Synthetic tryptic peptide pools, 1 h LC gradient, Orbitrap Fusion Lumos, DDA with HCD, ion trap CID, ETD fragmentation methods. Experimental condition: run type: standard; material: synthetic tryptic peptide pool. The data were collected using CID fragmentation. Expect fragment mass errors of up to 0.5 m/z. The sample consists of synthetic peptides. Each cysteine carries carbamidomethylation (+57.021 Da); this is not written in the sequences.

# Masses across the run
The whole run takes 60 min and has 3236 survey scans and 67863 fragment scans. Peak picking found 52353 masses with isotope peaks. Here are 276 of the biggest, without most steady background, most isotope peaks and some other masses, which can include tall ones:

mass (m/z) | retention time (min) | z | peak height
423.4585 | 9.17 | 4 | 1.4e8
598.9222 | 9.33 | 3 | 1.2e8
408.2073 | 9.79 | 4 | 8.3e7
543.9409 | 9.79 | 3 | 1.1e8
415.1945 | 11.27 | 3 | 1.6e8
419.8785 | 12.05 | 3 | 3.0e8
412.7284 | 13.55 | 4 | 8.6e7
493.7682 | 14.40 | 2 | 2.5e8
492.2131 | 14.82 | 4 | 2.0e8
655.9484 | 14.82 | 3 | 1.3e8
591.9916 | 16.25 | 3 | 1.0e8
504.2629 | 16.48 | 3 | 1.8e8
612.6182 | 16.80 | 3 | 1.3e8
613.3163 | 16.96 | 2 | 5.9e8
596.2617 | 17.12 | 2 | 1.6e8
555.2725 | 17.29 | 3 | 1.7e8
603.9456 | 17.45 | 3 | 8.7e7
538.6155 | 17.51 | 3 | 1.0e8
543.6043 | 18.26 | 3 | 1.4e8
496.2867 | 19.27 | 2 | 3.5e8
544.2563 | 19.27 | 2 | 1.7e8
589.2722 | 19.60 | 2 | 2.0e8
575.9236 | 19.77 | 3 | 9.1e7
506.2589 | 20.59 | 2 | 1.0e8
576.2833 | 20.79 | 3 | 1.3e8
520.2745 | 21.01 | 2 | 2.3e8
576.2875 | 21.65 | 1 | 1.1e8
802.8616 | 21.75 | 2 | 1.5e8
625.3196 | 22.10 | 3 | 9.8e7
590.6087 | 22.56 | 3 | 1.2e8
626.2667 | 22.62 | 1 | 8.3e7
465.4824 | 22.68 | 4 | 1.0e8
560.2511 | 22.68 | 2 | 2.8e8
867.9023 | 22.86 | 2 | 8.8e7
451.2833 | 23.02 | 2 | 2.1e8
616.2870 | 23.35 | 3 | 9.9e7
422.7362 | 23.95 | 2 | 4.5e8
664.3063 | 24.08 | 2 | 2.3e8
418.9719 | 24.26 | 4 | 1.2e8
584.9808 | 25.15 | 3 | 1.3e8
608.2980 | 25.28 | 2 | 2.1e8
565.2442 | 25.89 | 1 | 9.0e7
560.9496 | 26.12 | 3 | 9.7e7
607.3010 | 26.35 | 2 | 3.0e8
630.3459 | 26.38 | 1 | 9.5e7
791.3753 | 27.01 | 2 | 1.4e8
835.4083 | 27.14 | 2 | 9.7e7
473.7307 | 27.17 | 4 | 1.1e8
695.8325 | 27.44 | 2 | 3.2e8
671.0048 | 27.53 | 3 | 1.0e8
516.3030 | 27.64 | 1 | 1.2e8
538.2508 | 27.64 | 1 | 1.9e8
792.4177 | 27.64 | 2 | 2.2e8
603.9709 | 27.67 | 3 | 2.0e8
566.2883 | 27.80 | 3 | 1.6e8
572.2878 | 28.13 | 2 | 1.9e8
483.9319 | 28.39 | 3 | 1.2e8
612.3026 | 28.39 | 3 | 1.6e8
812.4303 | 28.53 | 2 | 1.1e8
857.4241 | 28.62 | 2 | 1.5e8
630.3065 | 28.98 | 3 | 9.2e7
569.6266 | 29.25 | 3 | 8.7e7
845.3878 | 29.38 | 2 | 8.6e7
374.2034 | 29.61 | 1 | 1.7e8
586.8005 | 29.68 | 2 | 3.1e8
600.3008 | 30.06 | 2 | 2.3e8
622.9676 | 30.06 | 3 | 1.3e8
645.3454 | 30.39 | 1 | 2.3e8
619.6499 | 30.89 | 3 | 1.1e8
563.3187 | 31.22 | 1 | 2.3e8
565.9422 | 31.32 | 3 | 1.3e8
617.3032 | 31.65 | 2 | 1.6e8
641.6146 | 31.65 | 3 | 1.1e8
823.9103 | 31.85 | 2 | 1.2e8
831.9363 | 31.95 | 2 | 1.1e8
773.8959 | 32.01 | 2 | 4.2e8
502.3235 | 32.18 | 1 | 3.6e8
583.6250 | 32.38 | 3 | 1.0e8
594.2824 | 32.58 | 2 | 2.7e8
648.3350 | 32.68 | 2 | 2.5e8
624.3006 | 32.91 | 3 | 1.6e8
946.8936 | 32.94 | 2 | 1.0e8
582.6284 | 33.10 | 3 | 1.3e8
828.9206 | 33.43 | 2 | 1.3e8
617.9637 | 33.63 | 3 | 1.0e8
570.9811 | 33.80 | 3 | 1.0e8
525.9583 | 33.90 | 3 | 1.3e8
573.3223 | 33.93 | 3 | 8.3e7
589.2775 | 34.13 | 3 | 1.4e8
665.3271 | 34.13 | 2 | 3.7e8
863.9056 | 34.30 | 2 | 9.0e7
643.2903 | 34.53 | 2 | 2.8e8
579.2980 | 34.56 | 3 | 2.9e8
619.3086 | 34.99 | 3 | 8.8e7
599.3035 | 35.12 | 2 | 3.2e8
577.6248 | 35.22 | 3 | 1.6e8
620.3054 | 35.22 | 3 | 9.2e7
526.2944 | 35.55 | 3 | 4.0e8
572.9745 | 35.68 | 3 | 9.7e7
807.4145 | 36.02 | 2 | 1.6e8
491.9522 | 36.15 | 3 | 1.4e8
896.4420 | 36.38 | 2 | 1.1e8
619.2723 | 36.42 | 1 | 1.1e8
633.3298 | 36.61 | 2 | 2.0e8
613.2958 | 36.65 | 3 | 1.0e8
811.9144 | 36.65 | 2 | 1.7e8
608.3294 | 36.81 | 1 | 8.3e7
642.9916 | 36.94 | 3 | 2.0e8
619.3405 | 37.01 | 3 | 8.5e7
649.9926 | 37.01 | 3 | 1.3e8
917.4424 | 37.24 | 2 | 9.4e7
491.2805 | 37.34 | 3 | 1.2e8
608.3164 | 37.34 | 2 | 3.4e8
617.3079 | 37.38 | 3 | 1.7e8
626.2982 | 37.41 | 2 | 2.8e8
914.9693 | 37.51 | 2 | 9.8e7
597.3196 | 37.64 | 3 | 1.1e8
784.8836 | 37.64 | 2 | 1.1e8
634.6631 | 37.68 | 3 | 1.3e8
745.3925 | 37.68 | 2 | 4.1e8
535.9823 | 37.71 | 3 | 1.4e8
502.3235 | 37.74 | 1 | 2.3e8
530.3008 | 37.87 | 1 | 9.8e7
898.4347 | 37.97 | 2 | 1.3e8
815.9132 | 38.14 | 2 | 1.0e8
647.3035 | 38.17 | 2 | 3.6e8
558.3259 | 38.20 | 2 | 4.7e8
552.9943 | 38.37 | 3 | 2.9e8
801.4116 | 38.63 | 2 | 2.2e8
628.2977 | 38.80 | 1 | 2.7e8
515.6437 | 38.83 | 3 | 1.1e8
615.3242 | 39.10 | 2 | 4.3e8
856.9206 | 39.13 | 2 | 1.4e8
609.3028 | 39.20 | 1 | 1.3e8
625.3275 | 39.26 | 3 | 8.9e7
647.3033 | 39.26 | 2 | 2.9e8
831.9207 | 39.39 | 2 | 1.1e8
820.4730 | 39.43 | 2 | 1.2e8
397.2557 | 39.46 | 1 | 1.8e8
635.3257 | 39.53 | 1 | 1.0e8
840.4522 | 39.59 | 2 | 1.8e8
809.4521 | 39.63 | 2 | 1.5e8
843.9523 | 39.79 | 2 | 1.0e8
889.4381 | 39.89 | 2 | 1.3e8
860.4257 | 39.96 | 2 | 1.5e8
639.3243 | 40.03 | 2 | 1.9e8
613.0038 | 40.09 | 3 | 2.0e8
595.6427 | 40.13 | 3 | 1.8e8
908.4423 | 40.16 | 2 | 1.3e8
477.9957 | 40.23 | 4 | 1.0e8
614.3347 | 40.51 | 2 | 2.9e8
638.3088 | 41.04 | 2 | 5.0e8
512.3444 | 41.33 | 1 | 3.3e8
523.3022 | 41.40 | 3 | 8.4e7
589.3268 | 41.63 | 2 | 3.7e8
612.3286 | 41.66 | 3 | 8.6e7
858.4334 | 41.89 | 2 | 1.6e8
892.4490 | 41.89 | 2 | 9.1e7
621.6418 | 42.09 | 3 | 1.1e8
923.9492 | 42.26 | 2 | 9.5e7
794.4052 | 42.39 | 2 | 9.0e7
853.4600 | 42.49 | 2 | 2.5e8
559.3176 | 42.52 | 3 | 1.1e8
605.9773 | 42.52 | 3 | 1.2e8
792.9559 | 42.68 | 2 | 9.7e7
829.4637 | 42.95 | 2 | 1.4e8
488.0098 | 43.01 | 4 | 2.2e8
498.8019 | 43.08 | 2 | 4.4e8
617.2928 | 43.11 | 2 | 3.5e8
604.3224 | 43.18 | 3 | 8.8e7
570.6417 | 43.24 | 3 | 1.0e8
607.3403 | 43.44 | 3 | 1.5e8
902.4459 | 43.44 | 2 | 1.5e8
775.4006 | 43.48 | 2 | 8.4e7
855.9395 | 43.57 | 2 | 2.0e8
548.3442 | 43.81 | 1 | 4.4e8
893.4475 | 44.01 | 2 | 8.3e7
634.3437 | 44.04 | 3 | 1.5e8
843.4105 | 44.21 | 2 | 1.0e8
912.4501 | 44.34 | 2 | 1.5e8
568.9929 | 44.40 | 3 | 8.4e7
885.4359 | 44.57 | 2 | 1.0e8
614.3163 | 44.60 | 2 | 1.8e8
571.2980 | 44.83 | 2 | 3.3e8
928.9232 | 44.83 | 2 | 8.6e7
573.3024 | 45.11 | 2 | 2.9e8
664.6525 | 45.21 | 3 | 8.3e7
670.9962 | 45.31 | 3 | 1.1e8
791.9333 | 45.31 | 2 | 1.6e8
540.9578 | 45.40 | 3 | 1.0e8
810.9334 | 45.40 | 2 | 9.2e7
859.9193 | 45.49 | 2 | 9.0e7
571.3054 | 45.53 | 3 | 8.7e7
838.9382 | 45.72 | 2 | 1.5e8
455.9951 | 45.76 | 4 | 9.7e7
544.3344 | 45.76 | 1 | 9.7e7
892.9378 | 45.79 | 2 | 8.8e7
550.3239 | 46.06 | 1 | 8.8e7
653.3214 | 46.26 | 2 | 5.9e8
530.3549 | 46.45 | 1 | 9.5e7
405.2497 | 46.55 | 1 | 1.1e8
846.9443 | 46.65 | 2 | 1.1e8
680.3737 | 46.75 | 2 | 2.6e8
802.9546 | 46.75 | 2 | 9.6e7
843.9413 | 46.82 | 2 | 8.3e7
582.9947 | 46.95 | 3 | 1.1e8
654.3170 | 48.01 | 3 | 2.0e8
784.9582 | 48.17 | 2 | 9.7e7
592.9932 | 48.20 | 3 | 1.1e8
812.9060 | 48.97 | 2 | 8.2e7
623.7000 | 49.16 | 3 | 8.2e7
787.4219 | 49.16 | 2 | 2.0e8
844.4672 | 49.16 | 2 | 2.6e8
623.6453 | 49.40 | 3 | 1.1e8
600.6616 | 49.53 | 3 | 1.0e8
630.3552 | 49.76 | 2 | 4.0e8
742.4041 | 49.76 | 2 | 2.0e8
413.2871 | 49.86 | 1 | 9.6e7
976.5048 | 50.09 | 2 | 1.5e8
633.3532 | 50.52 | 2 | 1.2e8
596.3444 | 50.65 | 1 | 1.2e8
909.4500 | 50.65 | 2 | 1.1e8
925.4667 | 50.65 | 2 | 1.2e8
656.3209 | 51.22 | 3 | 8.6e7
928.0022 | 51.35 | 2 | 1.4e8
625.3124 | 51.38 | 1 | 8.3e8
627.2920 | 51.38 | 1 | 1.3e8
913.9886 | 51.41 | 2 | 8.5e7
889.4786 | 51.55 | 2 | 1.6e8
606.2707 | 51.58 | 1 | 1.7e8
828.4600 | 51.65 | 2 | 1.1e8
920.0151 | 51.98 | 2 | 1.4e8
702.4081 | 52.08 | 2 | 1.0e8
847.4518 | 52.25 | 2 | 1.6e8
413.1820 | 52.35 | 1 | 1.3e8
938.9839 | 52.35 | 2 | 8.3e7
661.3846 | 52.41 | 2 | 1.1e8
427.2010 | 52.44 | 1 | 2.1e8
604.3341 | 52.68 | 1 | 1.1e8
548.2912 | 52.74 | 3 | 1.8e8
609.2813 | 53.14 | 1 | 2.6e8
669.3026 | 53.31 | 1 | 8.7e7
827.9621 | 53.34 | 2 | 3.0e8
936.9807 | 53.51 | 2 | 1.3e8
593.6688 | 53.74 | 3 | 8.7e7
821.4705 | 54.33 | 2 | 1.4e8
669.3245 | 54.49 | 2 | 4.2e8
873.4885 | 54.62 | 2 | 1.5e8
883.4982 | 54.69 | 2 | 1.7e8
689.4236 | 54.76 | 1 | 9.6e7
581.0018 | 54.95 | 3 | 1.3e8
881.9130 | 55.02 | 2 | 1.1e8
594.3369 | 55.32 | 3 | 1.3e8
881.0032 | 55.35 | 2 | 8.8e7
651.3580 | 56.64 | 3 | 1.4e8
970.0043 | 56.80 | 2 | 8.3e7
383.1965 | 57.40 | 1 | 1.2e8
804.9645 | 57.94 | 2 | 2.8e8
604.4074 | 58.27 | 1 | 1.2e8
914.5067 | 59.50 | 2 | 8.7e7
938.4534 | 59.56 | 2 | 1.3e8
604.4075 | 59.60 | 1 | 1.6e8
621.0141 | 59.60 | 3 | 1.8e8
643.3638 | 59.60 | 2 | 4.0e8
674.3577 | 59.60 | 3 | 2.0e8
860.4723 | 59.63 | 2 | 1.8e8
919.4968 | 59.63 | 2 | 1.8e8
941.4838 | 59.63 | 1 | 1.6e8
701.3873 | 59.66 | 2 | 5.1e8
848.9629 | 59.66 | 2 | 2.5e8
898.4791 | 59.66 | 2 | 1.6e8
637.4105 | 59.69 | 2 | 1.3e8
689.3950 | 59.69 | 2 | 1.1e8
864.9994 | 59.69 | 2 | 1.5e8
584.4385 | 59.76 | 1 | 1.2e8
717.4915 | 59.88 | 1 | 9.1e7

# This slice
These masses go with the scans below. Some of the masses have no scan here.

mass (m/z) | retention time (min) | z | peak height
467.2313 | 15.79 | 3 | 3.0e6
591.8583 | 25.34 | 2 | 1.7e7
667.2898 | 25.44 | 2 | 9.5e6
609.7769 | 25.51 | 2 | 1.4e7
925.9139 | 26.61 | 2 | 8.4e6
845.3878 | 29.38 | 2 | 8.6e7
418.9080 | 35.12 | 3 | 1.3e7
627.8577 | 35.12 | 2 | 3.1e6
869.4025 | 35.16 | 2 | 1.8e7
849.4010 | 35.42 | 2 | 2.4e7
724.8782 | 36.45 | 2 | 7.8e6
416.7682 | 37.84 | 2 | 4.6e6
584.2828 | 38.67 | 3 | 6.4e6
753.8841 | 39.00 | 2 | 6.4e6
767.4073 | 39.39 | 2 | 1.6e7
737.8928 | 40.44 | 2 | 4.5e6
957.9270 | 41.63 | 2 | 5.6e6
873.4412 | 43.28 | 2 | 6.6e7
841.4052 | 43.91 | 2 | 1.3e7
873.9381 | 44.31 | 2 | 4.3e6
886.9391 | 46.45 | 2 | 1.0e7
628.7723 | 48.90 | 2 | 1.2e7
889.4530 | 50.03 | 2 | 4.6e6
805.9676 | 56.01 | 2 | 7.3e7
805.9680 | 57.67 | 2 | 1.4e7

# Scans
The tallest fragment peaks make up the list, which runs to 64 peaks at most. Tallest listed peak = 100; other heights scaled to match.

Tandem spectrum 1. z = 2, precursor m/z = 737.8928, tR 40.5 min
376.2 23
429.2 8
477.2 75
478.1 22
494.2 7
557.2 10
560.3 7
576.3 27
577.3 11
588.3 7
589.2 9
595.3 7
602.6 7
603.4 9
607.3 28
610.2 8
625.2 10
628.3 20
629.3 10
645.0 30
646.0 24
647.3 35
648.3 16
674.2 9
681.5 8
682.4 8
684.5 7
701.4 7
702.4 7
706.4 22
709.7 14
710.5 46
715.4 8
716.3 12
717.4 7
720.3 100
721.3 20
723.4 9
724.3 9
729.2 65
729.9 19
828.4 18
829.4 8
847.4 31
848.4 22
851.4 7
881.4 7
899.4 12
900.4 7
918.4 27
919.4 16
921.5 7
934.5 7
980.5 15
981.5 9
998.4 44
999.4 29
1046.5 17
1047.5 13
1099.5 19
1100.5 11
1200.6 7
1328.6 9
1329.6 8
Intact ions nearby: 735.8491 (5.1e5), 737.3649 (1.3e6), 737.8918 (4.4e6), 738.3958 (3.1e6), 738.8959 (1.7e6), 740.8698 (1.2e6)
Ion assignments: y_3 (376.2) | y_4 (477.2) | y_5 (576.3) | y_6 (647.3) | y_8 (847.4) | y_9 (918.4) | y_10 (1046.5) | y_11 2+ (588.3) | y_12 2+ (645.0) | b_4 (429.2) | b_5 (557.2) | b_6 (628.3) | b_8 (828.4) | b_9 (899.4) | b_10 (998.4) | b_11 (1099.5) | b_12 (1200.6) | b_13 (1328.6) | y_7-H2O (716.3) | b_6-H2O (610.2) | b_7-H2O (723.4) | b_9-H2O (881.4) | b_10-H2O (980.5) | prec-H2O 2+ (729.2) | y_4 iso1 (478.1) | y_5 iso1 (577.3) | y_6 iso1 (648.3) | b_8 iso1 (829.4) | y_8 iso1 (848.4) | y_9 iso1 (919.4) | b_10 iso1 (999.4) | y_10 iso1 (1047.5) | b_11 iso1 (1100.5) | b_13 iso1 (1329.6)
Candidate sequences: {"GELEQALSAVTTQK": "99%"}

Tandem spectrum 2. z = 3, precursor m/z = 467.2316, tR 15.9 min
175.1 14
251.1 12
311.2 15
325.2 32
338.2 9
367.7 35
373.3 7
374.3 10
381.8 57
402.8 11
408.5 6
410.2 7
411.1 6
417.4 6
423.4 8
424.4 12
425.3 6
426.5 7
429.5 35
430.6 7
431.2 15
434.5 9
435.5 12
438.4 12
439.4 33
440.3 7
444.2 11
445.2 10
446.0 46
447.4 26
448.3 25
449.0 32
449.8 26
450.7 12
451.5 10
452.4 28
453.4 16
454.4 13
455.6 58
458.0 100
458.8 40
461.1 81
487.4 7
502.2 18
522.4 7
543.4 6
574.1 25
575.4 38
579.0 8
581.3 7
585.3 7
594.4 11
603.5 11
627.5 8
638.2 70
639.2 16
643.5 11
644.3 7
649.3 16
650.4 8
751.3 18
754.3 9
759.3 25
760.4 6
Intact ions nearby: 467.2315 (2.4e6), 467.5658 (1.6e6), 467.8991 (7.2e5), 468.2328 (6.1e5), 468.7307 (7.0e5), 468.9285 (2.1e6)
Ion assignments: y_5 (581.3) | y_6 (638.2) | y_7 (751.3) | y_8 2+ (449.8) | y_10 2+ (575.4) | y_11 3+ (429.5) | b_2 (251.1) | b_4 (502.2) | b_5 (649.3) | b_5 2+ (325.2) | b_6 2+ (381.8) | b_7 2+ (410.2) | b_11 2+ (627.5) | prec-H2O 3+ (461.1) | y_6 iso1 (639.2) | b_5 iso1 (650.4)
Candidate sequences: {"LHNHFIGEGM[Oxidation]TK": "99%"}

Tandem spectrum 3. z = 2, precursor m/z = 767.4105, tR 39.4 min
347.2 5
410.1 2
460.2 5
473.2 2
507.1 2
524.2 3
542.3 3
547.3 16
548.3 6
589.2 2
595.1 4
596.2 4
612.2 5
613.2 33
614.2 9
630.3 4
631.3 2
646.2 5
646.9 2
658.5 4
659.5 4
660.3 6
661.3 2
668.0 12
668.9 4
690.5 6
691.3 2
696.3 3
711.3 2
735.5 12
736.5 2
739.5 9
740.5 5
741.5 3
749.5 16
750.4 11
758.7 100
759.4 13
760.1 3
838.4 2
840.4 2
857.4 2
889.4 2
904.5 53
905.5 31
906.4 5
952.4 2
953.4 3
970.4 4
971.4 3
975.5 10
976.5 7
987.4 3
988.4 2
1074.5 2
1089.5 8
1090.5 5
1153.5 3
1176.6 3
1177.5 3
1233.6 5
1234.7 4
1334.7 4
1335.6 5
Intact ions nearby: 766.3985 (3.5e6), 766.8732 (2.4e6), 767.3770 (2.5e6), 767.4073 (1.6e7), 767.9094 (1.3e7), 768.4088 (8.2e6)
Ion assignments: y_3 (347.2) | y_4 (460.2) | y_5 (547.3) | y_6 (660.3) | y_8 (904.5) | y_9 (975.5) | y_10 (1089.5) | y_11 (1176.6) | y_12 (1233.6) | y_13 (1334.7) | y_13 2+ (668.0) | b_7 (630.3) | b_10 (987.4) | b_11 (1074.5) | b_6-NH3 (542.3) | b_7-H2O (612.2) | b_7-NH3 (613.2) | b_9-NH3 (857.4) | b_10-NH3 (970.4) | prec-H2O 2+ (758.7) | prec-NH3 2+ (759.4) | y_5 iso1 (548.3) | b_7-NH3 iso1 (614.2) | b_7 iso1 (631.3) | y_6 iso1 (661.3) | y_8 iso1 (905.5) | b_10-NH3 iso1 (971.4) | y_9 iso1 (976.5) | b_10 iso1 (988.4) | y_10 iso1 (1090.5) | y_12 iso1 (1234.7)
Candidate sequences: {"QATGSNAPFLSLTAR": "90%"}

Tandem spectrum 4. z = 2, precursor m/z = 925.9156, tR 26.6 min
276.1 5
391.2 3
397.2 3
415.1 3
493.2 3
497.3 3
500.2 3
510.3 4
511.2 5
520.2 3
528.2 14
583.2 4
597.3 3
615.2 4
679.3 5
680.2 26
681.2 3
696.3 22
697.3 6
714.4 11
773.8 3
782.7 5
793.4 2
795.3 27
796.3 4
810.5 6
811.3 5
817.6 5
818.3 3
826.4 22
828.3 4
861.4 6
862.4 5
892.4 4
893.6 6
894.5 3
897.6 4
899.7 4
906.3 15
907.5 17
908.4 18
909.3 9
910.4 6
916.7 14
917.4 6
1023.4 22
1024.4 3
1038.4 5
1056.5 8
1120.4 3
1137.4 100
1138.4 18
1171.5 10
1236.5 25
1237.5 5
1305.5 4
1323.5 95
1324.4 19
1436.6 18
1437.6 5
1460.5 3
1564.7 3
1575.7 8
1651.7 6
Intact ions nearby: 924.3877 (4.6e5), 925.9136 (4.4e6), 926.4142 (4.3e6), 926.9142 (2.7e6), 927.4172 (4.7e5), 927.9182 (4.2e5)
Ion assignments: y_2 (276.1) | y_3 (391.2) | y_4 (520.2) | y_5 (680.2) | y_6 (795.3) | y_8 (1023.4) | y_9 (1137.4) | y_10 (1236.5) | y_11 (1323.5) | y_12 (1436.6) | y_13 (1564.7) | y_13 2+ (782.7) | y_14 (1651.7) | y_14 2+ (826.4) | b_4 (415.1) | b_5 (528.2) | b_6 (615.2) | b_7 (714.4) | b_8 (828.3) | b_10 (1056.5) | b_11 (1171.5) | b_13 (1460.5) | b_14 (1575.7) | y_7-H2O (906.3) | y_9-NH3 (1120.4) | y_11-H2O (1305.5) | y_13-H2O 2+ (773.8) | b_4-H2O (397.2) | b_5-H2O (510.3) | b_5-NH3 (511.2) | b_6-H2O (597.3) | b_7-H2O (696.3) | b_8-H2O (810.5) | b_10-H2O (1038.4) | a_5 (500.2) | prec-H2O 2+ (916.7) | y_5 iso1 (681.2) | y_6 iso1 (796.3) | y_8 iso1 (1024.4) | y_9 iso1 (1138.4) | y_10 iso1 (1237.5) | y_11 iso1 (1324.4) | y_12 iso1 (1437.6)
Candidate sequences: {"AQSQISVNVEDCEDTR": "99%"}

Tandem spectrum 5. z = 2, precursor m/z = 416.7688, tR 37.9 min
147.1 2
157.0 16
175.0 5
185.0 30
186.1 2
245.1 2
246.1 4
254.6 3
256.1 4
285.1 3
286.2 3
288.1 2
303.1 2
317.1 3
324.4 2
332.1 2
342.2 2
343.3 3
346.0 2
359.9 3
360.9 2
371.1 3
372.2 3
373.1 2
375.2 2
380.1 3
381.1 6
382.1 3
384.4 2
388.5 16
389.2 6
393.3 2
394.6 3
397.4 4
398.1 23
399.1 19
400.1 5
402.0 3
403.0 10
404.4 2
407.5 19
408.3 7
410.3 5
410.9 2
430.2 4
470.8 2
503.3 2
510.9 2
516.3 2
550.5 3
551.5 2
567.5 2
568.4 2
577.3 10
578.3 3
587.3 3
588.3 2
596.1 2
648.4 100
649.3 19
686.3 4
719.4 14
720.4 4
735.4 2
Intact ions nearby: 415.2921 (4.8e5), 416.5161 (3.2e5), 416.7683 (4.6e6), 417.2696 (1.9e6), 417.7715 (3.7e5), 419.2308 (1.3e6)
Ion assignments: y_2 (246.1) | y_3 (317.1) | y_4 (430.2) | y_5 (577.3) | y_6 (648.4) | y_7 (719.4) | b_2 (185.0) | b_3 (256.1) | b_5 (516.3) | b_6 (587.3) | b_7 (686.3) | a_2 (157.0) | prec-H2O 2+ (407.5) | y_5 iso1 (578.3) | y_6 iso1 (649.3) | y_7 iso1 (720.4)
Candidate sequences: {"LAAFLAVK": "99%"}

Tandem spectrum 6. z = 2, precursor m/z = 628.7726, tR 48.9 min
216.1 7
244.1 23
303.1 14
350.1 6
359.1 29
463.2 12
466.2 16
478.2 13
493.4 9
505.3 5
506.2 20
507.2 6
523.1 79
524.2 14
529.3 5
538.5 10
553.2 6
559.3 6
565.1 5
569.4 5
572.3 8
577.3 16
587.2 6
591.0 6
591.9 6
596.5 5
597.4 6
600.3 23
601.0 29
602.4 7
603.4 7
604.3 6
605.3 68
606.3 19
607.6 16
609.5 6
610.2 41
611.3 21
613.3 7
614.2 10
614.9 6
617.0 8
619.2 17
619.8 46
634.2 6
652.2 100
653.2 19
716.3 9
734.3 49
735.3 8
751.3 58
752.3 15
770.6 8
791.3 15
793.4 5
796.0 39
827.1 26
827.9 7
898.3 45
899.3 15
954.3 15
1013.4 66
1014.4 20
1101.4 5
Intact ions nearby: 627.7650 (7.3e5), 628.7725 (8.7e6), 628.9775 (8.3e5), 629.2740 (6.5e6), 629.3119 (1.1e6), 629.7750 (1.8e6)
Ion assignments: y_2 (303.1) | y_3 (466.2) | y_4 (523.1) | y_5 (652.2) | y_6 (751.3) | y_7 (898.3) | y_8 (1013.4) | y_9 2+ (600.3) | b_2 (244.1) | b_3 (359.1) | b_4 (506.2) | b_5 (605.3) | b_6 (734.3) | b_7 (791.3) | b_8 (954.3) | b_9 (1101.4) | y_5-H2O (634.2) | b_5-H2O (587.2) | b_6-H2O (716.3) | a_2 (216.1) | a_4 (478.2) | prec-H2O 2+ (619.8) | y_4 iso1 (524.2) | b_5 iso1 (606.3) | y_5 iso1 (653.2) | b_6 iso1 (735.3) | y_6 iso1 (752.3) | y_7 iso1 (899.3) | y_8 iso1 (1014.4)
Candidate sequences: {"GWDFVEGYFH": "99%"}

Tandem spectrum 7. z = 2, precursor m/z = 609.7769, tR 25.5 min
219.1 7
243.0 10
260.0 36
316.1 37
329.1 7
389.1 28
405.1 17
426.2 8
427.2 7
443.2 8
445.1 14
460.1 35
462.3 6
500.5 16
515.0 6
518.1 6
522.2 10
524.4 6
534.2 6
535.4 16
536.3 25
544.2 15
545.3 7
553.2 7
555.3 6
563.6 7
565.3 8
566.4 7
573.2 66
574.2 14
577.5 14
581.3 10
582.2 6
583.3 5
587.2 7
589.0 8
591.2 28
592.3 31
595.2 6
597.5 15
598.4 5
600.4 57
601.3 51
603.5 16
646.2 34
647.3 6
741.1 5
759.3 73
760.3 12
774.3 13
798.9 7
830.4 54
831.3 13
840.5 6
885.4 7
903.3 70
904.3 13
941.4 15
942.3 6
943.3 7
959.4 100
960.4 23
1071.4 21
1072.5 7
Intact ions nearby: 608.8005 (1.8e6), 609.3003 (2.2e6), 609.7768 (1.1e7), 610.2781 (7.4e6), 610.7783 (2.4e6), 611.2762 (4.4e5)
Ion assignments: y_2 (219.1) | y_3 (316.1) | y_4 (445.1) | y_5 (573.2) | y_6 (759.3) | y_7 (830.4) | y_8 (959.4) | y_9 2+ (544.2) | b_2 (260.0) | b_3 (389.1) | b_4 (460.1) | b_5 (646.2) | b_6 (774.3) | b_7 (903.3) | b_9 (1071.4) | b_9 2+ (536.3) | y_5-H2O (555.3) | y_8-H2O (941.4) | y_9-H2O 2+ (535.4) | b_2-NH3 (243.0) | b_4-NH3 (443.2) | b_7-H2O (885.4) | prec-H2O 2+ (600.4) | y_5 iso1 (574.2) | b_5 iso1 (647.3) | y_6 iso1 (760.3) | y_7 iso1 (831.3) | b_7 iso1 (904.3) | y_8 iso1 (960.4) | b_9 iso1 (1072.5)
Candidate sequences: {"MQEAWKEPAE": "99%"}

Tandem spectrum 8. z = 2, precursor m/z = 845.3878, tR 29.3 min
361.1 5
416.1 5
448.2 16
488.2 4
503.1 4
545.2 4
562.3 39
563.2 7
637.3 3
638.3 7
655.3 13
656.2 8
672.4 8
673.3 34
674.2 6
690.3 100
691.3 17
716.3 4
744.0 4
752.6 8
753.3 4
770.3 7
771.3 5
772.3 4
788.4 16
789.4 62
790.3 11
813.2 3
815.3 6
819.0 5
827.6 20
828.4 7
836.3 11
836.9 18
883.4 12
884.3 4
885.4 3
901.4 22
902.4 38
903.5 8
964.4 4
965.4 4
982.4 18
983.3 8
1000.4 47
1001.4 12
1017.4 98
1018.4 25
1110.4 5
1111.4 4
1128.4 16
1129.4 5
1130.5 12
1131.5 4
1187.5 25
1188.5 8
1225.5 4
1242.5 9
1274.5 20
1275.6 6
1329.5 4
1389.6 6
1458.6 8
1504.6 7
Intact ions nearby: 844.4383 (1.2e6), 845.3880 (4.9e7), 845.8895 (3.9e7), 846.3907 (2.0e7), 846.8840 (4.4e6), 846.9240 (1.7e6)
Ion assignments: y_3 (361.1) | y_4 (448.2) | y_5 (562.3) | y_6 (690.3) | y_7 (789.4) | y_8 (902.4) | y_9 (1017.4) | y_10 (1130.5) | y_11 (1187.5) | y_12 (1274.5) | y_13 (1389.6) | y_14 (1504.6) | b_4 (416.1) | b_5 (503.1) | b_7 (673.3) | b_8 (788.4) | b_9 (901.4) | b_10 (1000.4) | b_11 (1128.4) | b_12 (1242.5) | b_13 (1329.5) | b_14 (1458.6) | y_5-NH3 (545.2) | b_7-H2O (655.3) | b_8-H2O (770.3) | b_9-H2O (883.4) | b_10-H2O (982.4) | b_11-H2O (1110.4) | b_12-NH3 (1225.5) | prec-H2O 2+ (836.3) | y_5 iso1 (563.2) | b_7 iso1 (674.2) | y_6 iso1 (691.3) | y_7 iso1 (790.3) | y_8 iso1 (903.5) | b_10 iso1 (1001.4) | y_9 iso1 (1018.4) | b_11 iso1 (1129.4) | y_10 iso1 (1131.5) | y_11 iso1 (1188.5) | y_12 iso1 (1275.6)
Candidate sequences: {"GQDDSGIDLVQNSEGR": "99%"}

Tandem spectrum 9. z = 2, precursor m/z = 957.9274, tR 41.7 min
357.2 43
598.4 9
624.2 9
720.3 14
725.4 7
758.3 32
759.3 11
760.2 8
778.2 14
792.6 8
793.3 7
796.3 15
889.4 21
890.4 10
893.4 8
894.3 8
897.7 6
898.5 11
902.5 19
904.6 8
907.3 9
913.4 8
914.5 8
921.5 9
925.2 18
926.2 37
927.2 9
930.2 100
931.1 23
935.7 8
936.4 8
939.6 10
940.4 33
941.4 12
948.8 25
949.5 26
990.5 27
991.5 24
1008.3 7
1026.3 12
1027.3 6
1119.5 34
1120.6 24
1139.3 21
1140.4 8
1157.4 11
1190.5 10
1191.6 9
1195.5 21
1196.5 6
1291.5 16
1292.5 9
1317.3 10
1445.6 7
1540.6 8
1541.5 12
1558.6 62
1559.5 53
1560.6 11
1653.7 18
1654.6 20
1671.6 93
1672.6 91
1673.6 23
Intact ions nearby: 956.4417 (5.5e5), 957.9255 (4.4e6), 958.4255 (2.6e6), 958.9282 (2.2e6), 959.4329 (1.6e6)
Ion assignments: y_3 (357.2) | y_5 (598.4) | y_6 (758.3) | y_7 (889.4) | y_8 (990.5) | y_9 (1119.5) | y_10 (1190.5) | y_11 (1291.5) | y_13 2+ (792.6) | b_5 (624.2) | b_6 (725.4) | b_7 (796.3) | b_8 (925.2) | b_9 (1026.3) | b_10 (1157.4) | b_11 (1317.3) | b_12 (1445.6) | b_13 (1558.6) | b_14 (1671.6) | b_7-H2O (778.2) | b_8-H2O (907.3) | b_9-H2O (1008.3) | b_10-H2O (1139.3) | b_13-H2O (1540.6) | b_13-NH3 (1541.5) | b_14-H2O (1653.7) | b_14-NH3 (1654.6) | prec-H2O 2+ (948.8) | y_6 iso1 (759.3) | y_7 iso1 (890.4) | b_9 iso1 (1027.3) | y_9 iso1 (1120.6) | b_10-H2O iso1 (1140.4) | y_10 iso1 (1191.6) | y_11 iso1 (1292.5) | b_13 iso1 (1559.5) | b_14 iso1 (1672.6)
Candidate sequences: {"DSEYETAETMCQILPK": "99%"}

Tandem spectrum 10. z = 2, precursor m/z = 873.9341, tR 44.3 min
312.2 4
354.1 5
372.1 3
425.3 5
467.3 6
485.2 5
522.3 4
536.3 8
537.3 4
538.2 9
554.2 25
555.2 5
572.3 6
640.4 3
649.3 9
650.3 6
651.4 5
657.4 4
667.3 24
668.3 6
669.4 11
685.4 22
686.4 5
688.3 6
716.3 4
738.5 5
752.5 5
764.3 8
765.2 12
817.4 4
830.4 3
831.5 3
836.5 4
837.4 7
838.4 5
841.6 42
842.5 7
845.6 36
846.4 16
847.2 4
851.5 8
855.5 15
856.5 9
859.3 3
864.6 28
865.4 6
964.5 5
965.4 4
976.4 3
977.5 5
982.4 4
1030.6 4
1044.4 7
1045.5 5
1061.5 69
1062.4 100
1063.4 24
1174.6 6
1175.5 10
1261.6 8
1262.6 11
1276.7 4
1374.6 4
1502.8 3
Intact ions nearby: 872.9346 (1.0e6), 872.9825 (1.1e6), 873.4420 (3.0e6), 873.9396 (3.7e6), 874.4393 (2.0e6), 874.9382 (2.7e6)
Ion assignments: y_4 (522.3) | y_5 (650.3) | y_6 (765.2) | y_9 (1062.4) | y_10 (1175.5) | y_11 (1262.6) | y_12 2+ (688.3) | b_3 (372.1) | b_4 (485.2) | b_5 (572.3) | b_6 (685.4) | b_9 (982.4) | y_9-H2O (1044.4) | b_3-H2O (354.1) | b_4-H2O (467.3) | b_5-H2O (554.2) | b_6-H2O (667.3) | b_7-H2O (764.3) | b_8-H2O (851.5) | b_9-H2O (964.5) | a_6 (657.4) | prec-H2O 2+ (864.6) | b_6 iso1 (686.4) | y_9 iso1 (1063.4)
Candidate sequences: {"ELELSLPSLN[Deamidated]QNM[Oxidation]NK": "65%", "ELELSLPSLNQ[Deamidated]NM[Oxidation]NK": "15%", "ELELSLPSLNQNM[Oxidation]N[Deamidated]K": "10%", "ELELSLPSLNQN[Deamidated]M[Oxidation]NK": "10%"}
Too few site-determining ions to place the modification firmly.

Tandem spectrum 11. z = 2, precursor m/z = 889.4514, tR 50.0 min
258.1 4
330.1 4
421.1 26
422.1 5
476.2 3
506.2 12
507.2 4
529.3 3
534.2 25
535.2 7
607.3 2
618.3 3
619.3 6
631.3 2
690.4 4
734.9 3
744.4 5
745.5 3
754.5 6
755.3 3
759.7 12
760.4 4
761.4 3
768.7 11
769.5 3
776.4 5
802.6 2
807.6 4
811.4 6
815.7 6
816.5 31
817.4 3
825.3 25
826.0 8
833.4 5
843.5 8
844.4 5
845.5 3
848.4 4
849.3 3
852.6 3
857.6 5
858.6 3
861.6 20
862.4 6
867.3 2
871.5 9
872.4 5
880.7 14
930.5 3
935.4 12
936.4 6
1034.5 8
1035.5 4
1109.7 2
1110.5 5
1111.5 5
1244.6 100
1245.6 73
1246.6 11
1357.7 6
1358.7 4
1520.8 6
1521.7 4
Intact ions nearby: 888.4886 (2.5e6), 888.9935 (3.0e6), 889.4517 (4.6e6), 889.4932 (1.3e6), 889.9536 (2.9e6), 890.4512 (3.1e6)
Ion assignments: y_3 (476.2) | y_5 (690.4) | y_6 (761.4) | y_7 (848.4) | y_8 (935.4) | y_9 (1034.5) | y_11 (1244.6) | y_12 (1357.7) | y_13 (1520.8) | b_2 (258.1) | b_3 (421.1) | b_4 (534.2) | b_5 (631.3) | b_7 (843.5) | b_8 (930.5) | b_7-H2O (825.3) | a_4 (506.2) | prec-H2O 2+ (880.7) | b_3 iso1 (422.1) | b_4 iso1 (535.2) | b_7 iso1 (844.4) | y_7 iso1 (849.3) | y_8 iso1 (936.4) | y_9 iso1 (1035.5) | y_11 iso1 (1245.6) | y_12 iso1 (1358.7) | y_13 iso1 (1521.7)
Candidate sequences: {"PCYIPIVSSATLWDR": "99%"}

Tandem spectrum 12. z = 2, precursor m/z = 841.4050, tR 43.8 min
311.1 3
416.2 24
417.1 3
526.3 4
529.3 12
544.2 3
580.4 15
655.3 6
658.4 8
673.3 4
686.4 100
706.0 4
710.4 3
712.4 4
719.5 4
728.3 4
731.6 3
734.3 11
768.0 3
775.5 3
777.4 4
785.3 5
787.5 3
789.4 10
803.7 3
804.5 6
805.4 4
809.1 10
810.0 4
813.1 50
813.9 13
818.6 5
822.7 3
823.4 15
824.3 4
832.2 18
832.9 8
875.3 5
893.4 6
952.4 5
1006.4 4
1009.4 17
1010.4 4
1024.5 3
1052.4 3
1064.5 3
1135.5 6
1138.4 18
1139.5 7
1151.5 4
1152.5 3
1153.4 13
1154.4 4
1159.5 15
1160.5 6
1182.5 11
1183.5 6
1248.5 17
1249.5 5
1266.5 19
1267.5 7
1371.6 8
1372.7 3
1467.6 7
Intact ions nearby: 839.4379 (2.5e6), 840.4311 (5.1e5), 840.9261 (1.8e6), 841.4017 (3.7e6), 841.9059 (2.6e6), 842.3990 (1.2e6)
Ion assignments: y_4 (416.2) | y_5 (529.3) | y_6 (658.4) | y_7 (789.4) | y_8 (952.4) | y_9 (1009.4) | y_10 (1138.4) | y_13 (1467.6) | y_13 2+ (734.3) | b_5 (544.2) | b_6 (673.3) | b_8 (893.4) | b_9 (1024.5) | b_10 (1153.4) | b_11 (1266.5) | b_5-H2O (526.3) | b_6-H2O (655.3) | b_7-H2O (712.4) | b_8-H2O (875.3) | b_9-H2O (1006.4) | b_10-H2O (1135.5) | b_11-H2O (1248.5) | prec-H2O 2+ (832.2) | y_4 iso1 (417.1) | y_9 iso1 (1010.4) | y_10 iso1 (1139.5) | b_10 iso1 (1154.4) | b_11-H2O iso1 (1249.5) | b_11 iso1 (1267.5)
Candidate sequences: {"ITTDIEGYMELPDGK": "99%"}

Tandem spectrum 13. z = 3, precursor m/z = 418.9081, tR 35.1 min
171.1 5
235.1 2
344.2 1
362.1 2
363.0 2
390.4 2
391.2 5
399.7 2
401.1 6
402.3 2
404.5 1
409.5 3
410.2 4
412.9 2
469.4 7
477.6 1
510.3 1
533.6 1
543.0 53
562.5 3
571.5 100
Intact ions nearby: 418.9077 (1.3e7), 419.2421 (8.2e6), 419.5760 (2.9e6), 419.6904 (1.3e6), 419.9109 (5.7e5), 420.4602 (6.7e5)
Ion assignments: y_8 2+ (469.4) | y_9 2+ (543.0) | y_10 2+ (571.5) | b_2 (171.1) | y_3-H2O (391.2) | y_10-H2O 2+ (562.5)
Candidate sequences: {"IGFGKLETYVK": "99%"}

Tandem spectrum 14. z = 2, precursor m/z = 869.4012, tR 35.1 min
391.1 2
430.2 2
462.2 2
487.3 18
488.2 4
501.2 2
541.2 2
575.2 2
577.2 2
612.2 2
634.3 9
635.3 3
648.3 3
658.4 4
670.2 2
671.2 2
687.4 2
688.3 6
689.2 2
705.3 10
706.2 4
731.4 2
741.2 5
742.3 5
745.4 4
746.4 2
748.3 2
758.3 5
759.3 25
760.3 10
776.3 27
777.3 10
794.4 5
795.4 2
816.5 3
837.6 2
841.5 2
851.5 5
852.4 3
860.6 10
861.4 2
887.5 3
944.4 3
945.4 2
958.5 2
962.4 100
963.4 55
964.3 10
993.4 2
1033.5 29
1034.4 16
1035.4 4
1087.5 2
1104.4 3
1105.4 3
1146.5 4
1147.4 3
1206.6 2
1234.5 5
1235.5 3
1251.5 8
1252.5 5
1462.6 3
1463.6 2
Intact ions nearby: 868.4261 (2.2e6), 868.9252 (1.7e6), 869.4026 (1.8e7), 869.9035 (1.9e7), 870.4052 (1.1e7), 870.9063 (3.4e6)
Ion assignments: y_5 (487.3) | y_6 (634.3) | y_7 (794.4) | y_9 (962.4) | y_10 (1033.5) | y_11 (1146.5) | y_14 (1462.6) | b_3 (391.1) | b_6 (705.3) | b_7 (776.3) | b_10 (1104.4) | b_11 (1251.5) | b_5-NH3 (575.2) | b_6-H2O (687.4) | b_6-NH3 (688.3) | b_7-H2O (758.3) | b_7-NH3 (759.3) | b_10-NH3 (1087.5) | b_11-NH3 (1234.5) | prec-H2O 2+ (860.6) | y_5 iso1 (488.2) | y_6 iso1 (635.3) | b_6-NH3 iso1 (689.2) | b_6 iso1 (706.2) | b_7-NH3 iso1 (760.3) | y_7 iso1 (795.4) | y_9 iso1 (963.4) | y_10 iso1 (1034.4) | y_11 iso1 (1147.4) | b_11-NH3 iso1 (1235.5) | b_11 iso1 (1252.5) | y_14 iso1 (1463.6)
Candidate sequences: {"FQDSNLAPACFPGTGR": "99%"}

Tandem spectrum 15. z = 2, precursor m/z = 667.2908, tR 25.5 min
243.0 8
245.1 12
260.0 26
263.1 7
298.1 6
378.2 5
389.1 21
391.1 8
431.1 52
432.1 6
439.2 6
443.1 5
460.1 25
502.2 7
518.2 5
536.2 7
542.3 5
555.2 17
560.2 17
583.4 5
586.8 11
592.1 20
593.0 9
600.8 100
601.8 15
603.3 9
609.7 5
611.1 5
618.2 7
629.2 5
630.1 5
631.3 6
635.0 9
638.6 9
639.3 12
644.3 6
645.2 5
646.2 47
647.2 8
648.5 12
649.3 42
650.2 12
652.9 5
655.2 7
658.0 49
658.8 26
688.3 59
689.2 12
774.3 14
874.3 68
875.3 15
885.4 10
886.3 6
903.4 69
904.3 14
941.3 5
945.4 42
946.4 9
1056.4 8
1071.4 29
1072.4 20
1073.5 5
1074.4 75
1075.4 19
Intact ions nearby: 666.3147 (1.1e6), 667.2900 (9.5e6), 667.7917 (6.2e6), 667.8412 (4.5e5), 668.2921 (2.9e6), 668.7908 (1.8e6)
Compared with scan 7, this peptide measures about 115.03 Da heavier. Shared peaks include scan 7's b_2, b_3, b_4, b_5, b_6, b_7, b_9 and b_9 2+. Moved by the same mass: that scan's y_3 to 431.1 (y_4 here), y_4 to 560.2 (y_5 here), y_5 to 688.3 (y_6 here), y_6 to 874.3 (y_7 here), y_7 to 945.4 (y_8 here).
Ion assignments: y_2 (263.1) | y_4 (431.1) | y_5 (560.2) | y_6 (688.3) | y_7 (874.3) | y_8 (945.4) | y_9 (1074.4) | b_2 (260.0) | b_3 (389.1) | b_4 (460.1) | b_5 (646.2) | b_6 (774.3) | b_7 (903.4) | b_9 (1071.4) | b_9 2+ (536.2) | b_10 2+ (600.8) | y_2-H2O (245.1) | y_5-H2O (542.3) | y_9-H2O (1056.4) | b_2-NH3 (243.0) | b_4-NH3 (443.1) | b_5-NH3 (629.2) | b_7-H2O (885.4) | a_5 (618.2) | prec-H2O 2+ (658.0) | b_5 iso1 (647.2) | y_6 iso1 (689.2) | y_7 iso1 (875.3) | b_7 iso1 (904.3) | y_8 iso1 (946.4) | b_9 iso1 (1072.4) | y_9 iso1 (1075.4)
Candidate sequences: {"MQEAWKEPAED": "99%"}

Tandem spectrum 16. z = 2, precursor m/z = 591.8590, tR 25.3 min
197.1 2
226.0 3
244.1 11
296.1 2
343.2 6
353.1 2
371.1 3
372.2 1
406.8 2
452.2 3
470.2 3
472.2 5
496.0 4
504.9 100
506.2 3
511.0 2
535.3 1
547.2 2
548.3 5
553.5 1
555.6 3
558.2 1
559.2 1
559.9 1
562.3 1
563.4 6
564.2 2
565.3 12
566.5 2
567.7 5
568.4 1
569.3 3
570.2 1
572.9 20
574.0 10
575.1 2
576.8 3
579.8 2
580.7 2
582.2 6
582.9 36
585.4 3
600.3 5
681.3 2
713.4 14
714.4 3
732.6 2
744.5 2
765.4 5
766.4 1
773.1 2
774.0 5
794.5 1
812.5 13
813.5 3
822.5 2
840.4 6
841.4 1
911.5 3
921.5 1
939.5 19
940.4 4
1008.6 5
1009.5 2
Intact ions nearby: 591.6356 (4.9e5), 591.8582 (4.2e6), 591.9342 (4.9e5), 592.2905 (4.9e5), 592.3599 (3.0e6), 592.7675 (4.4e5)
Ion assignments: y_4 (472.2) | y_5 (600.3) | y_6 (713.4) | y_7 (812.5) | y_7 2+ (406.8) | y_9 2+ (504.9) | y_10 2+ (548.3) | b_4 (371.1) | b_5 (470.2) | b_8 (840.4) | b_9 (939.5) | y_2-H2O (226.0) | b_5-H2O (452.2) | b_6-H2O (565.3) | y_2 or a_3 (244.1) | prec-H2O 2+ (582.9) | b_6-H2O iso1 (566.5) | y_6 iso1 (714.4) | y_7 iso1 (813.5) | b_8 iso1 (841.4) | b_9 iso1 (940.4)
Candidate sequences: {"SSPVVLKEVPK": "99%"}

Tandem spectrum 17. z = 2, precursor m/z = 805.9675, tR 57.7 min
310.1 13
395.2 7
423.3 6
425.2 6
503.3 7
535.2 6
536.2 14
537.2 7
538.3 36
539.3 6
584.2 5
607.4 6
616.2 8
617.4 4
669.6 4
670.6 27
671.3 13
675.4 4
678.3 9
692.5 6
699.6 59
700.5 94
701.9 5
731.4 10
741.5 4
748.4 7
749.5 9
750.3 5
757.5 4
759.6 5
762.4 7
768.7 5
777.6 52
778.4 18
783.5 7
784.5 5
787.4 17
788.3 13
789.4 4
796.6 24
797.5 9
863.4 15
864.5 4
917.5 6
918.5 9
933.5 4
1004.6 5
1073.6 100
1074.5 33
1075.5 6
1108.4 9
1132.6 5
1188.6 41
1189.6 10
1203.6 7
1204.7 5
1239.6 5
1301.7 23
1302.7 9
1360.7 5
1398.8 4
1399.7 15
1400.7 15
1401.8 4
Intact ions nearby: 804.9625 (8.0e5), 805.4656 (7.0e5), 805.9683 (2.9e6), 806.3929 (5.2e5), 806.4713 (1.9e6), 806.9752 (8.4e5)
Ion assignments: y_4 (536.2) | y_6 (678.3) | y_8 (863.4) | y_10 (1073.6) | y_11 (1188.6) | y_12 (1301.7) | y_13 (1400.7) | y_13 2+ (700.5) | y_14 2+ (757.5) | b_3 (310.1) | b_4 (423.3) | b_5 (538.3) | b_7 (748.4) | b_9 (933.5) | b_10 (1004.6) | b_11 (1075.5) | b_7-NH3 (731.4) | b_8-H2O (787.4) | a_4 (395.2) | b_5 iso1 (539.3) | y_8 iso1 (864.5) | y_10 iso1 (1074.5) | y_11 iso1 (1189.6) | y_12 iso1 (1302.7) | y_13 iso1 (1401.8)
Candidate sequences: {"PLVIDPLGQAATFLR": "99%"}

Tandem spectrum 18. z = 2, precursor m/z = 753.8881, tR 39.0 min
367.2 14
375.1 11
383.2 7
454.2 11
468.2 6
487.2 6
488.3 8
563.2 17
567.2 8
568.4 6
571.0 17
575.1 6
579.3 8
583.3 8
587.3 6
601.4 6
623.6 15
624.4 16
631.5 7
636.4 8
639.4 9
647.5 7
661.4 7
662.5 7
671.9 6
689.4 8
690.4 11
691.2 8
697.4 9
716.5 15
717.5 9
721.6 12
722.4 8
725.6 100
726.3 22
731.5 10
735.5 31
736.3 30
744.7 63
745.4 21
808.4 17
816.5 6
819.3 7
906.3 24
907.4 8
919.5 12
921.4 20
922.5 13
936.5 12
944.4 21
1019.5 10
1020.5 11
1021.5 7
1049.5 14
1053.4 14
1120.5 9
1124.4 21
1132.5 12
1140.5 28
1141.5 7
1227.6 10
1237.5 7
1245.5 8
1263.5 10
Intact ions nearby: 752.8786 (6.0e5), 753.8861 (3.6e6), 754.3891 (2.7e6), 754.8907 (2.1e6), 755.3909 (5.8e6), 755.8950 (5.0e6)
Ion assignments: y_3 (367.2) | y_5 (563.2) | y_10 (1053.4) | y_11 (1124.4) | y_12 (1237.5) | b_4 (383.2) | b_5 (454.2) | b_9 (816.5) | b_10 (944.4) | b_12 (1140.5) | b_13 (1227.6) | prec-H2O 2+ (744.7) | b_12 iso1 (1141.5)
Candidate sequences: {"AVVIAGGTM[Oxidation]QPVSNF": "99%"}

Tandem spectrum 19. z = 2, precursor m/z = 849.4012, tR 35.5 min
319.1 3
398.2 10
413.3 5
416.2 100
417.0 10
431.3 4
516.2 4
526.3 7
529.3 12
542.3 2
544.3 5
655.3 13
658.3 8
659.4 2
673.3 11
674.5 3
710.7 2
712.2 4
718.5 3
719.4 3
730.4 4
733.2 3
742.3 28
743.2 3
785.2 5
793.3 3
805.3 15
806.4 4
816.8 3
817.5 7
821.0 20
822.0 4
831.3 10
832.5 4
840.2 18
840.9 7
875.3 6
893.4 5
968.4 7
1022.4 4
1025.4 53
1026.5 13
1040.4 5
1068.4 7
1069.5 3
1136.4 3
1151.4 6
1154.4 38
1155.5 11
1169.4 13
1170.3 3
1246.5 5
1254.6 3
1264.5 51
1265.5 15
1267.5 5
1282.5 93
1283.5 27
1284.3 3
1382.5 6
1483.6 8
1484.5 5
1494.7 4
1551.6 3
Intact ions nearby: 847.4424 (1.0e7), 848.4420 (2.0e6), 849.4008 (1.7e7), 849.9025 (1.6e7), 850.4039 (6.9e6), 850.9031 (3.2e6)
Compared with scan 12, this peptide measures about 15.99 Da heavier. Shared peaks include scan 12's b_5, b_6, b_8, y_4, y_5 and y_6. Moved by the same mass: scan 12's b_9 to 1040.4, b_10 to 1169.4, b_11 to 1282.5, y_7 to 805.3, y_8 to 968.4.
Ion assignments: y_3 (319.1) | y_4 (416.2) | y_5 (529.3) | y_6 (658.3) | y_7 (805.3) | y_8 (968.4) | y_9 (1025.4) | y_10 (1154.4) | y_11 (1267.5) | y_12 (1382.5) | y_13 (1483.6) | y_13 2+ (742.3) | b_4 (431.3) | b_5 (544.3) | b_6 (673.3) | b_7 (730.4) | b_8 (893.4) | b_9 (1040.4) | b_10 (1169.4) | b_11 (1282.5) | b_13 (1494.7) | b_14 (1551.6) | y_4-H2O (398.2) | y_10-H2O (1136.4) | b_4-H2O (413.3) | b_5-H2O (526.3) | b_6-H2O (655.3) | b_7-H2O (712.2) | b_8-H2O (875.3) | b_9-H2O (1022.4) | b_10-H2O (1151.4) | b_11-H2O (1264.5) | a_5 (516.2) | a_11 (1254.6) | prec-H2O 2+ (840.2) | y_4 iso1 (417.0) | y_6 iso1 (659.4) | b_6 iso1 (674.5) | y_7 iso1 (806.4) | y_9 iso1 (1026.5) | y_10 iso1 (1155.5) | b_10 iso1 (1170.3) | b_11-H2O iso1 (1265.5) | b_11 iso1 (1283.5) | y_13 iso1 (1484.5)
Candidate sequences: {"ITTDIEGYM[Oxidation]ELPDGK": "99%"}

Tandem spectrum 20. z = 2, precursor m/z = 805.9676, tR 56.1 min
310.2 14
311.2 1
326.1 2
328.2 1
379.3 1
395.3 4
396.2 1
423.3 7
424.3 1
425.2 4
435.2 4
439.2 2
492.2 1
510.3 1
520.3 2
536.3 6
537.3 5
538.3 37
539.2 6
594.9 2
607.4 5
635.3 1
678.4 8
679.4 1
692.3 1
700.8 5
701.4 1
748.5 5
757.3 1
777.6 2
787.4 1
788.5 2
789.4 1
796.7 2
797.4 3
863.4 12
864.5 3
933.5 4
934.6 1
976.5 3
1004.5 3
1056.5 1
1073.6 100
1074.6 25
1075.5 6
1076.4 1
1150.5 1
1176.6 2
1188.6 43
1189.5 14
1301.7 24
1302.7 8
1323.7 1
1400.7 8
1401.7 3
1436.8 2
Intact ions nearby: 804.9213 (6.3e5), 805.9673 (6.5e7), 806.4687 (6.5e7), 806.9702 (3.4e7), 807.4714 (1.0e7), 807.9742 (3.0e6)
Same precursor as scan 17, but 2 min earlier. The peaks in common include that scan's b_10, y_4, y_6, y_8, y_10, y_11, y_12 and y_13.
Ion assignments: y_3 (435.2) | y_4 (536.3) | y_6 (678.4) | y_8 (863.4) | y_9 (976.5) | y_10 (1073.6) | y_11 (1188.6) | y_11 2+ (594.9) | y_12 (1301.7) | y_13 (1400.7) | b_3 (310.2) | b_4 (423.3) | b_5 (538.3) | b_7 (748.5) | b_9 (933.5) | b_10 (1004.5) | b_12 (1176.6) | b_13 (1323.7) | b_14 (1436.8) | b_5-H2O (520.3) | a_4 (395.3) | b_4 iso1 (424.3) | b_5 iso1 (539.2) | y_6 iso1 (679.4) | y_8 iso1 (864.5) | b_9 iso1 (934.6) | y_10 iso1 (1074.6) | y_11 iso1 (1189.5) | y_12 iso1 (1302.7) | y_13 iso1 (1401.7)
Candidate sequences: {"PLVIDPLGQAATFLR": "99%"}

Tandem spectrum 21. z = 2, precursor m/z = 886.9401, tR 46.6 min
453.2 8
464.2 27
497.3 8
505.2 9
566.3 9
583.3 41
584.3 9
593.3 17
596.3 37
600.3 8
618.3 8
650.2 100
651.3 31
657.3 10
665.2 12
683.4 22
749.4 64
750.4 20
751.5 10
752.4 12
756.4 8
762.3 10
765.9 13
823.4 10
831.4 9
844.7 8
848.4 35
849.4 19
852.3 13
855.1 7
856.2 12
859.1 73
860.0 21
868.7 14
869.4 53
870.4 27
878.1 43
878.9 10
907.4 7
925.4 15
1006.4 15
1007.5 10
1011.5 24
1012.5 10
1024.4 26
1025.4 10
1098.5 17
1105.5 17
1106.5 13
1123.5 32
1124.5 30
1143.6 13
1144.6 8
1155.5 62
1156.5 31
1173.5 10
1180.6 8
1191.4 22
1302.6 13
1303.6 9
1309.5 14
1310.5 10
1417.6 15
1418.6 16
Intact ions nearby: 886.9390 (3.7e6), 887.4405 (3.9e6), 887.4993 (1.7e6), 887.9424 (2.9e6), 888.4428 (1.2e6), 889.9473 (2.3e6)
Ion assignments: y_4 (464.2) | y_5 (593.3) | y_6 (650.2) | y_7 (749.4) | y_8 (848.4) | y_9 (1011.5) | y_10 (1098.5) | y_11 (1155.5) | y_12 (1302.6) | y_13 (1417.6) | y_14 2+ (765.9) | b_5 (618.3) | b_7 (762.3) | b_8 (925.4) | b_9 (1024.4) | b_10 (1123.5) | b_11 (1180.6) | b_12 (1309.5) | b_4-H2O (453.2) | b_5-H2O (600.3) | b_6-H2O (657.3) | b_8-H2O (907.4) | b_9-H2O (1006.4) | b_10-H2O (1105.5) | prec-H2O 2+ (878.1) | y_6 iso1 (651.3) | y_7 iso1 (750.4) | y_8 iso1 (849.4) | b_9-H2O iso1 (1007.5) | y_9 iso1 (1012.5) | b_9 iso1 (1025.4) | b_10-H2O iso1 (1106.5) | y_11 iso1 (1156.5) | y_12 iso1 (1303.6) | b_12 iso1 (1310.5) | y_13 iso1 (1418.6)
Candidate sequences: {"ELIDFGSYVVGETTSR": "99%"}

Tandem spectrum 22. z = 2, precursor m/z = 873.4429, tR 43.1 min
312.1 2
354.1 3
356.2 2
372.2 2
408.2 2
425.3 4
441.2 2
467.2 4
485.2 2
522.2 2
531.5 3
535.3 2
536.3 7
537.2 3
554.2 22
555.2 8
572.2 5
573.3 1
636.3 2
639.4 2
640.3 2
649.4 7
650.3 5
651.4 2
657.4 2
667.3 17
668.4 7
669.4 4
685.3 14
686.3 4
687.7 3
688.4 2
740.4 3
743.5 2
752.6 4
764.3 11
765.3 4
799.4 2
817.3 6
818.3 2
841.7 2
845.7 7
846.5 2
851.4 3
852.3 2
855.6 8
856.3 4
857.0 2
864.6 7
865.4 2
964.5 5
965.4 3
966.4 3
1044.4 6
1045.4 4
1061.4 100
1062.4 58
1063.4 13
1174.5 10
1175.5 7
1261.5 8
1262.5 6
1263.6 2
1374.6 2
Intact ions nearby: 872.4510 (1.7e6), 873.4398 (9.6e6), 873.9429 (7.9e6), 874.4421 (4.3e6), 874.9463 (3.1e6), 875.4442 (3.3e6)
Ion assignments: y_3 (408.2) | y_4 (522.2) | y_6 (764.3) | y_9 (1061.4) | y_10 (1174.5) | y_11 (1261.5) | b_3 (372.2) | b_4 (485.2) | b_5 (572.2) | b_6 (685.3) | y_9-NH3 (1044.4) | b_3-H2O (354.1) | b_4-H2O (467.2) | b_5-H2O (554.2) | b_6-H2O (667.3) | b_8-H2O (851.4) | a_6 (657.4) | b_5 iso1 (573.3) | b_6-H2O iso1 (668.4) | b_6 iso1 (686.3) | y_6 iso1 (765.3) | y_9-NH3 iso1 (1045.4) | y_9 iso1 (1062.4) | y_10 iso1 (1175.5) | y_11 iso1 (1262.5)
Candidate sequences: {"ELELSLPSLNQNM[Oxidation]NK": "99%"}

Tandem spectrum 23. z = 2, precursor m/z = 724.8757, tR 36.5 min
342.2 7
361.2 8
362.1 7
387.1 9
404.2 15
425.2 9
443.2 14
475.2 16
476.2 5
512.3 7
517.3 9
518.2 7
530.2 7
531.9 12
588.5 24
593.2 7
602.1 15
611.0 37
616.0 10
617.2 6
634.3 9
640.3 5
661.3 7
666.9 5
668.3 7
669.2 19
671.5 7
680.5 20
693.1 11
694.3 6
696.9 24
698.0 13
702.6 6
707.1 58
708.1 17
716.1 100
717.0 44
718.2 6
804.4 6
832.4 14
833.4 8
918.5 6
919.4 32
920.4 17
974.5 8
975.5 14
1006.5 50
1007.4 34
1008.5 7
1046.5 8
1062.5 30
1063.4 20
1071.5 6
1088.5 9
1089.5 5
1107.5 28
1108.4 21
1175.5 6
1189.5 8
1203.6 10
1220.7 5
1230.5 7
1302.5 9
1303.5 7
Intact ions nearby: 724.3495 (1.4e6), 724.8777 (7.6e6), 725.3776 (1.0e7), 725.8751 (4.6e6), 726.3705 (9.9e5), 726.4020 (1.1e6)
Ion assignments: y_3 (361.2) | y_4 (475.2) | y_5 (588.5) | y_7 (832.4) | y_8 (919.4) | y_9 (1006.5) | y_10 (1107.5) | y_11 (1220.7) | y_11 2+ (611.0) | y_12 2+ (668.3) | b_3 (342.2) | b_4 (443.2) | b_5 (530.2) | b_6 (617.2) | b_9 (974.5) | b_10 (1088.5) | b_11 (1189.5) | b_12 (1302.5) | y_11-NH3 (1203.6) | b_4-H2O (425.2) | b_5-H2O (512.3) | b_10-NH3 (1071.5) | prec-H2O 2+ (716.1) | y_4 iso1 (476.2) | y_8 iso1 (920.4) | y_9 iso1 (1007.4) | y_10 iso1 (1108.4) | b_12 iso1 (1303.5)
Candidate sequences: {"LDLTSSDELNTIK": "99%"}

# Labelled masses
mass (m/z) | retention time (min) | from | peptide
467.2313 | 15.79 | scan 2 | LHNHFIGEGM[Oxidation]TK
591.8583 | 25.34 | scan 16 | SSPVVLKEVPK
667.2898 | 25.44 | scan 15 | MQEAWKEPAED
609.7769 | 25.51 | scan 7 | MQEAWKEPAE
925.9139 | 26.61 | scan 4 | AQSQISVNVEDCEDTR
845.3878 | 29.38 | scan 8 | GQDDSGIDLVQNSEGR
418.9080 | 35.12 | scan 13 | IGFGKLETYVK
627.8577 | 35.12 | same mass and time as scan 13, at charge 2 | IGFGKLETYVK
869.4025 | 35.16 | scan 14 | FQDSNLAPACFPGTGR
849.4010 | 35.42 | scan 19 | ITTDIEGYM[Oxidation]ELPDGK
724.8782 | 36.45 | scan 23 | LDLTSSDELNTIK
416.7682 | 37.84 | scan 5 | LAAFLAVK
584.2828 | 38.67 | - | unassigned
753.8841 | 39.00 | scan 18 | AVVIAGGTM[Oxidation]QPVSNF
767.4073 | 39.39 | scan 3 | QATGSNAPFLSLTAR
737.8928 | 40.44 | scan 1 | GELEQALSAVTTQK
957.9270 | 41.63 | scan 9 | DSEYETAETMCQILPK
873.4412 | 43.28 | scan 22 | ELELSLPSLNQNM[Oxidation]NK
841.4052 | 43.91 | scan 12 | ITTDIEGYMELPDGK
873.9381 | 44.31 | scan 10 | ELELSLPSLN[Deamidated]QNM[Oxidation]NK (site uncertain)
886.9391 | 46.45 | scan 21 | ELIDFGSYVVGETTSR
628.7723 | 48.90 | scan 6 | GWDFVEGYFH
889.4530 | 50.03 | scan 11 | PCYIPIVSSATLWDR
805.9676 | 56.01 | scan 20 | PLVIDPLGQAATFLR
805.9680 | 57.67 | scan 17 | PLVIDPLGQAATFLR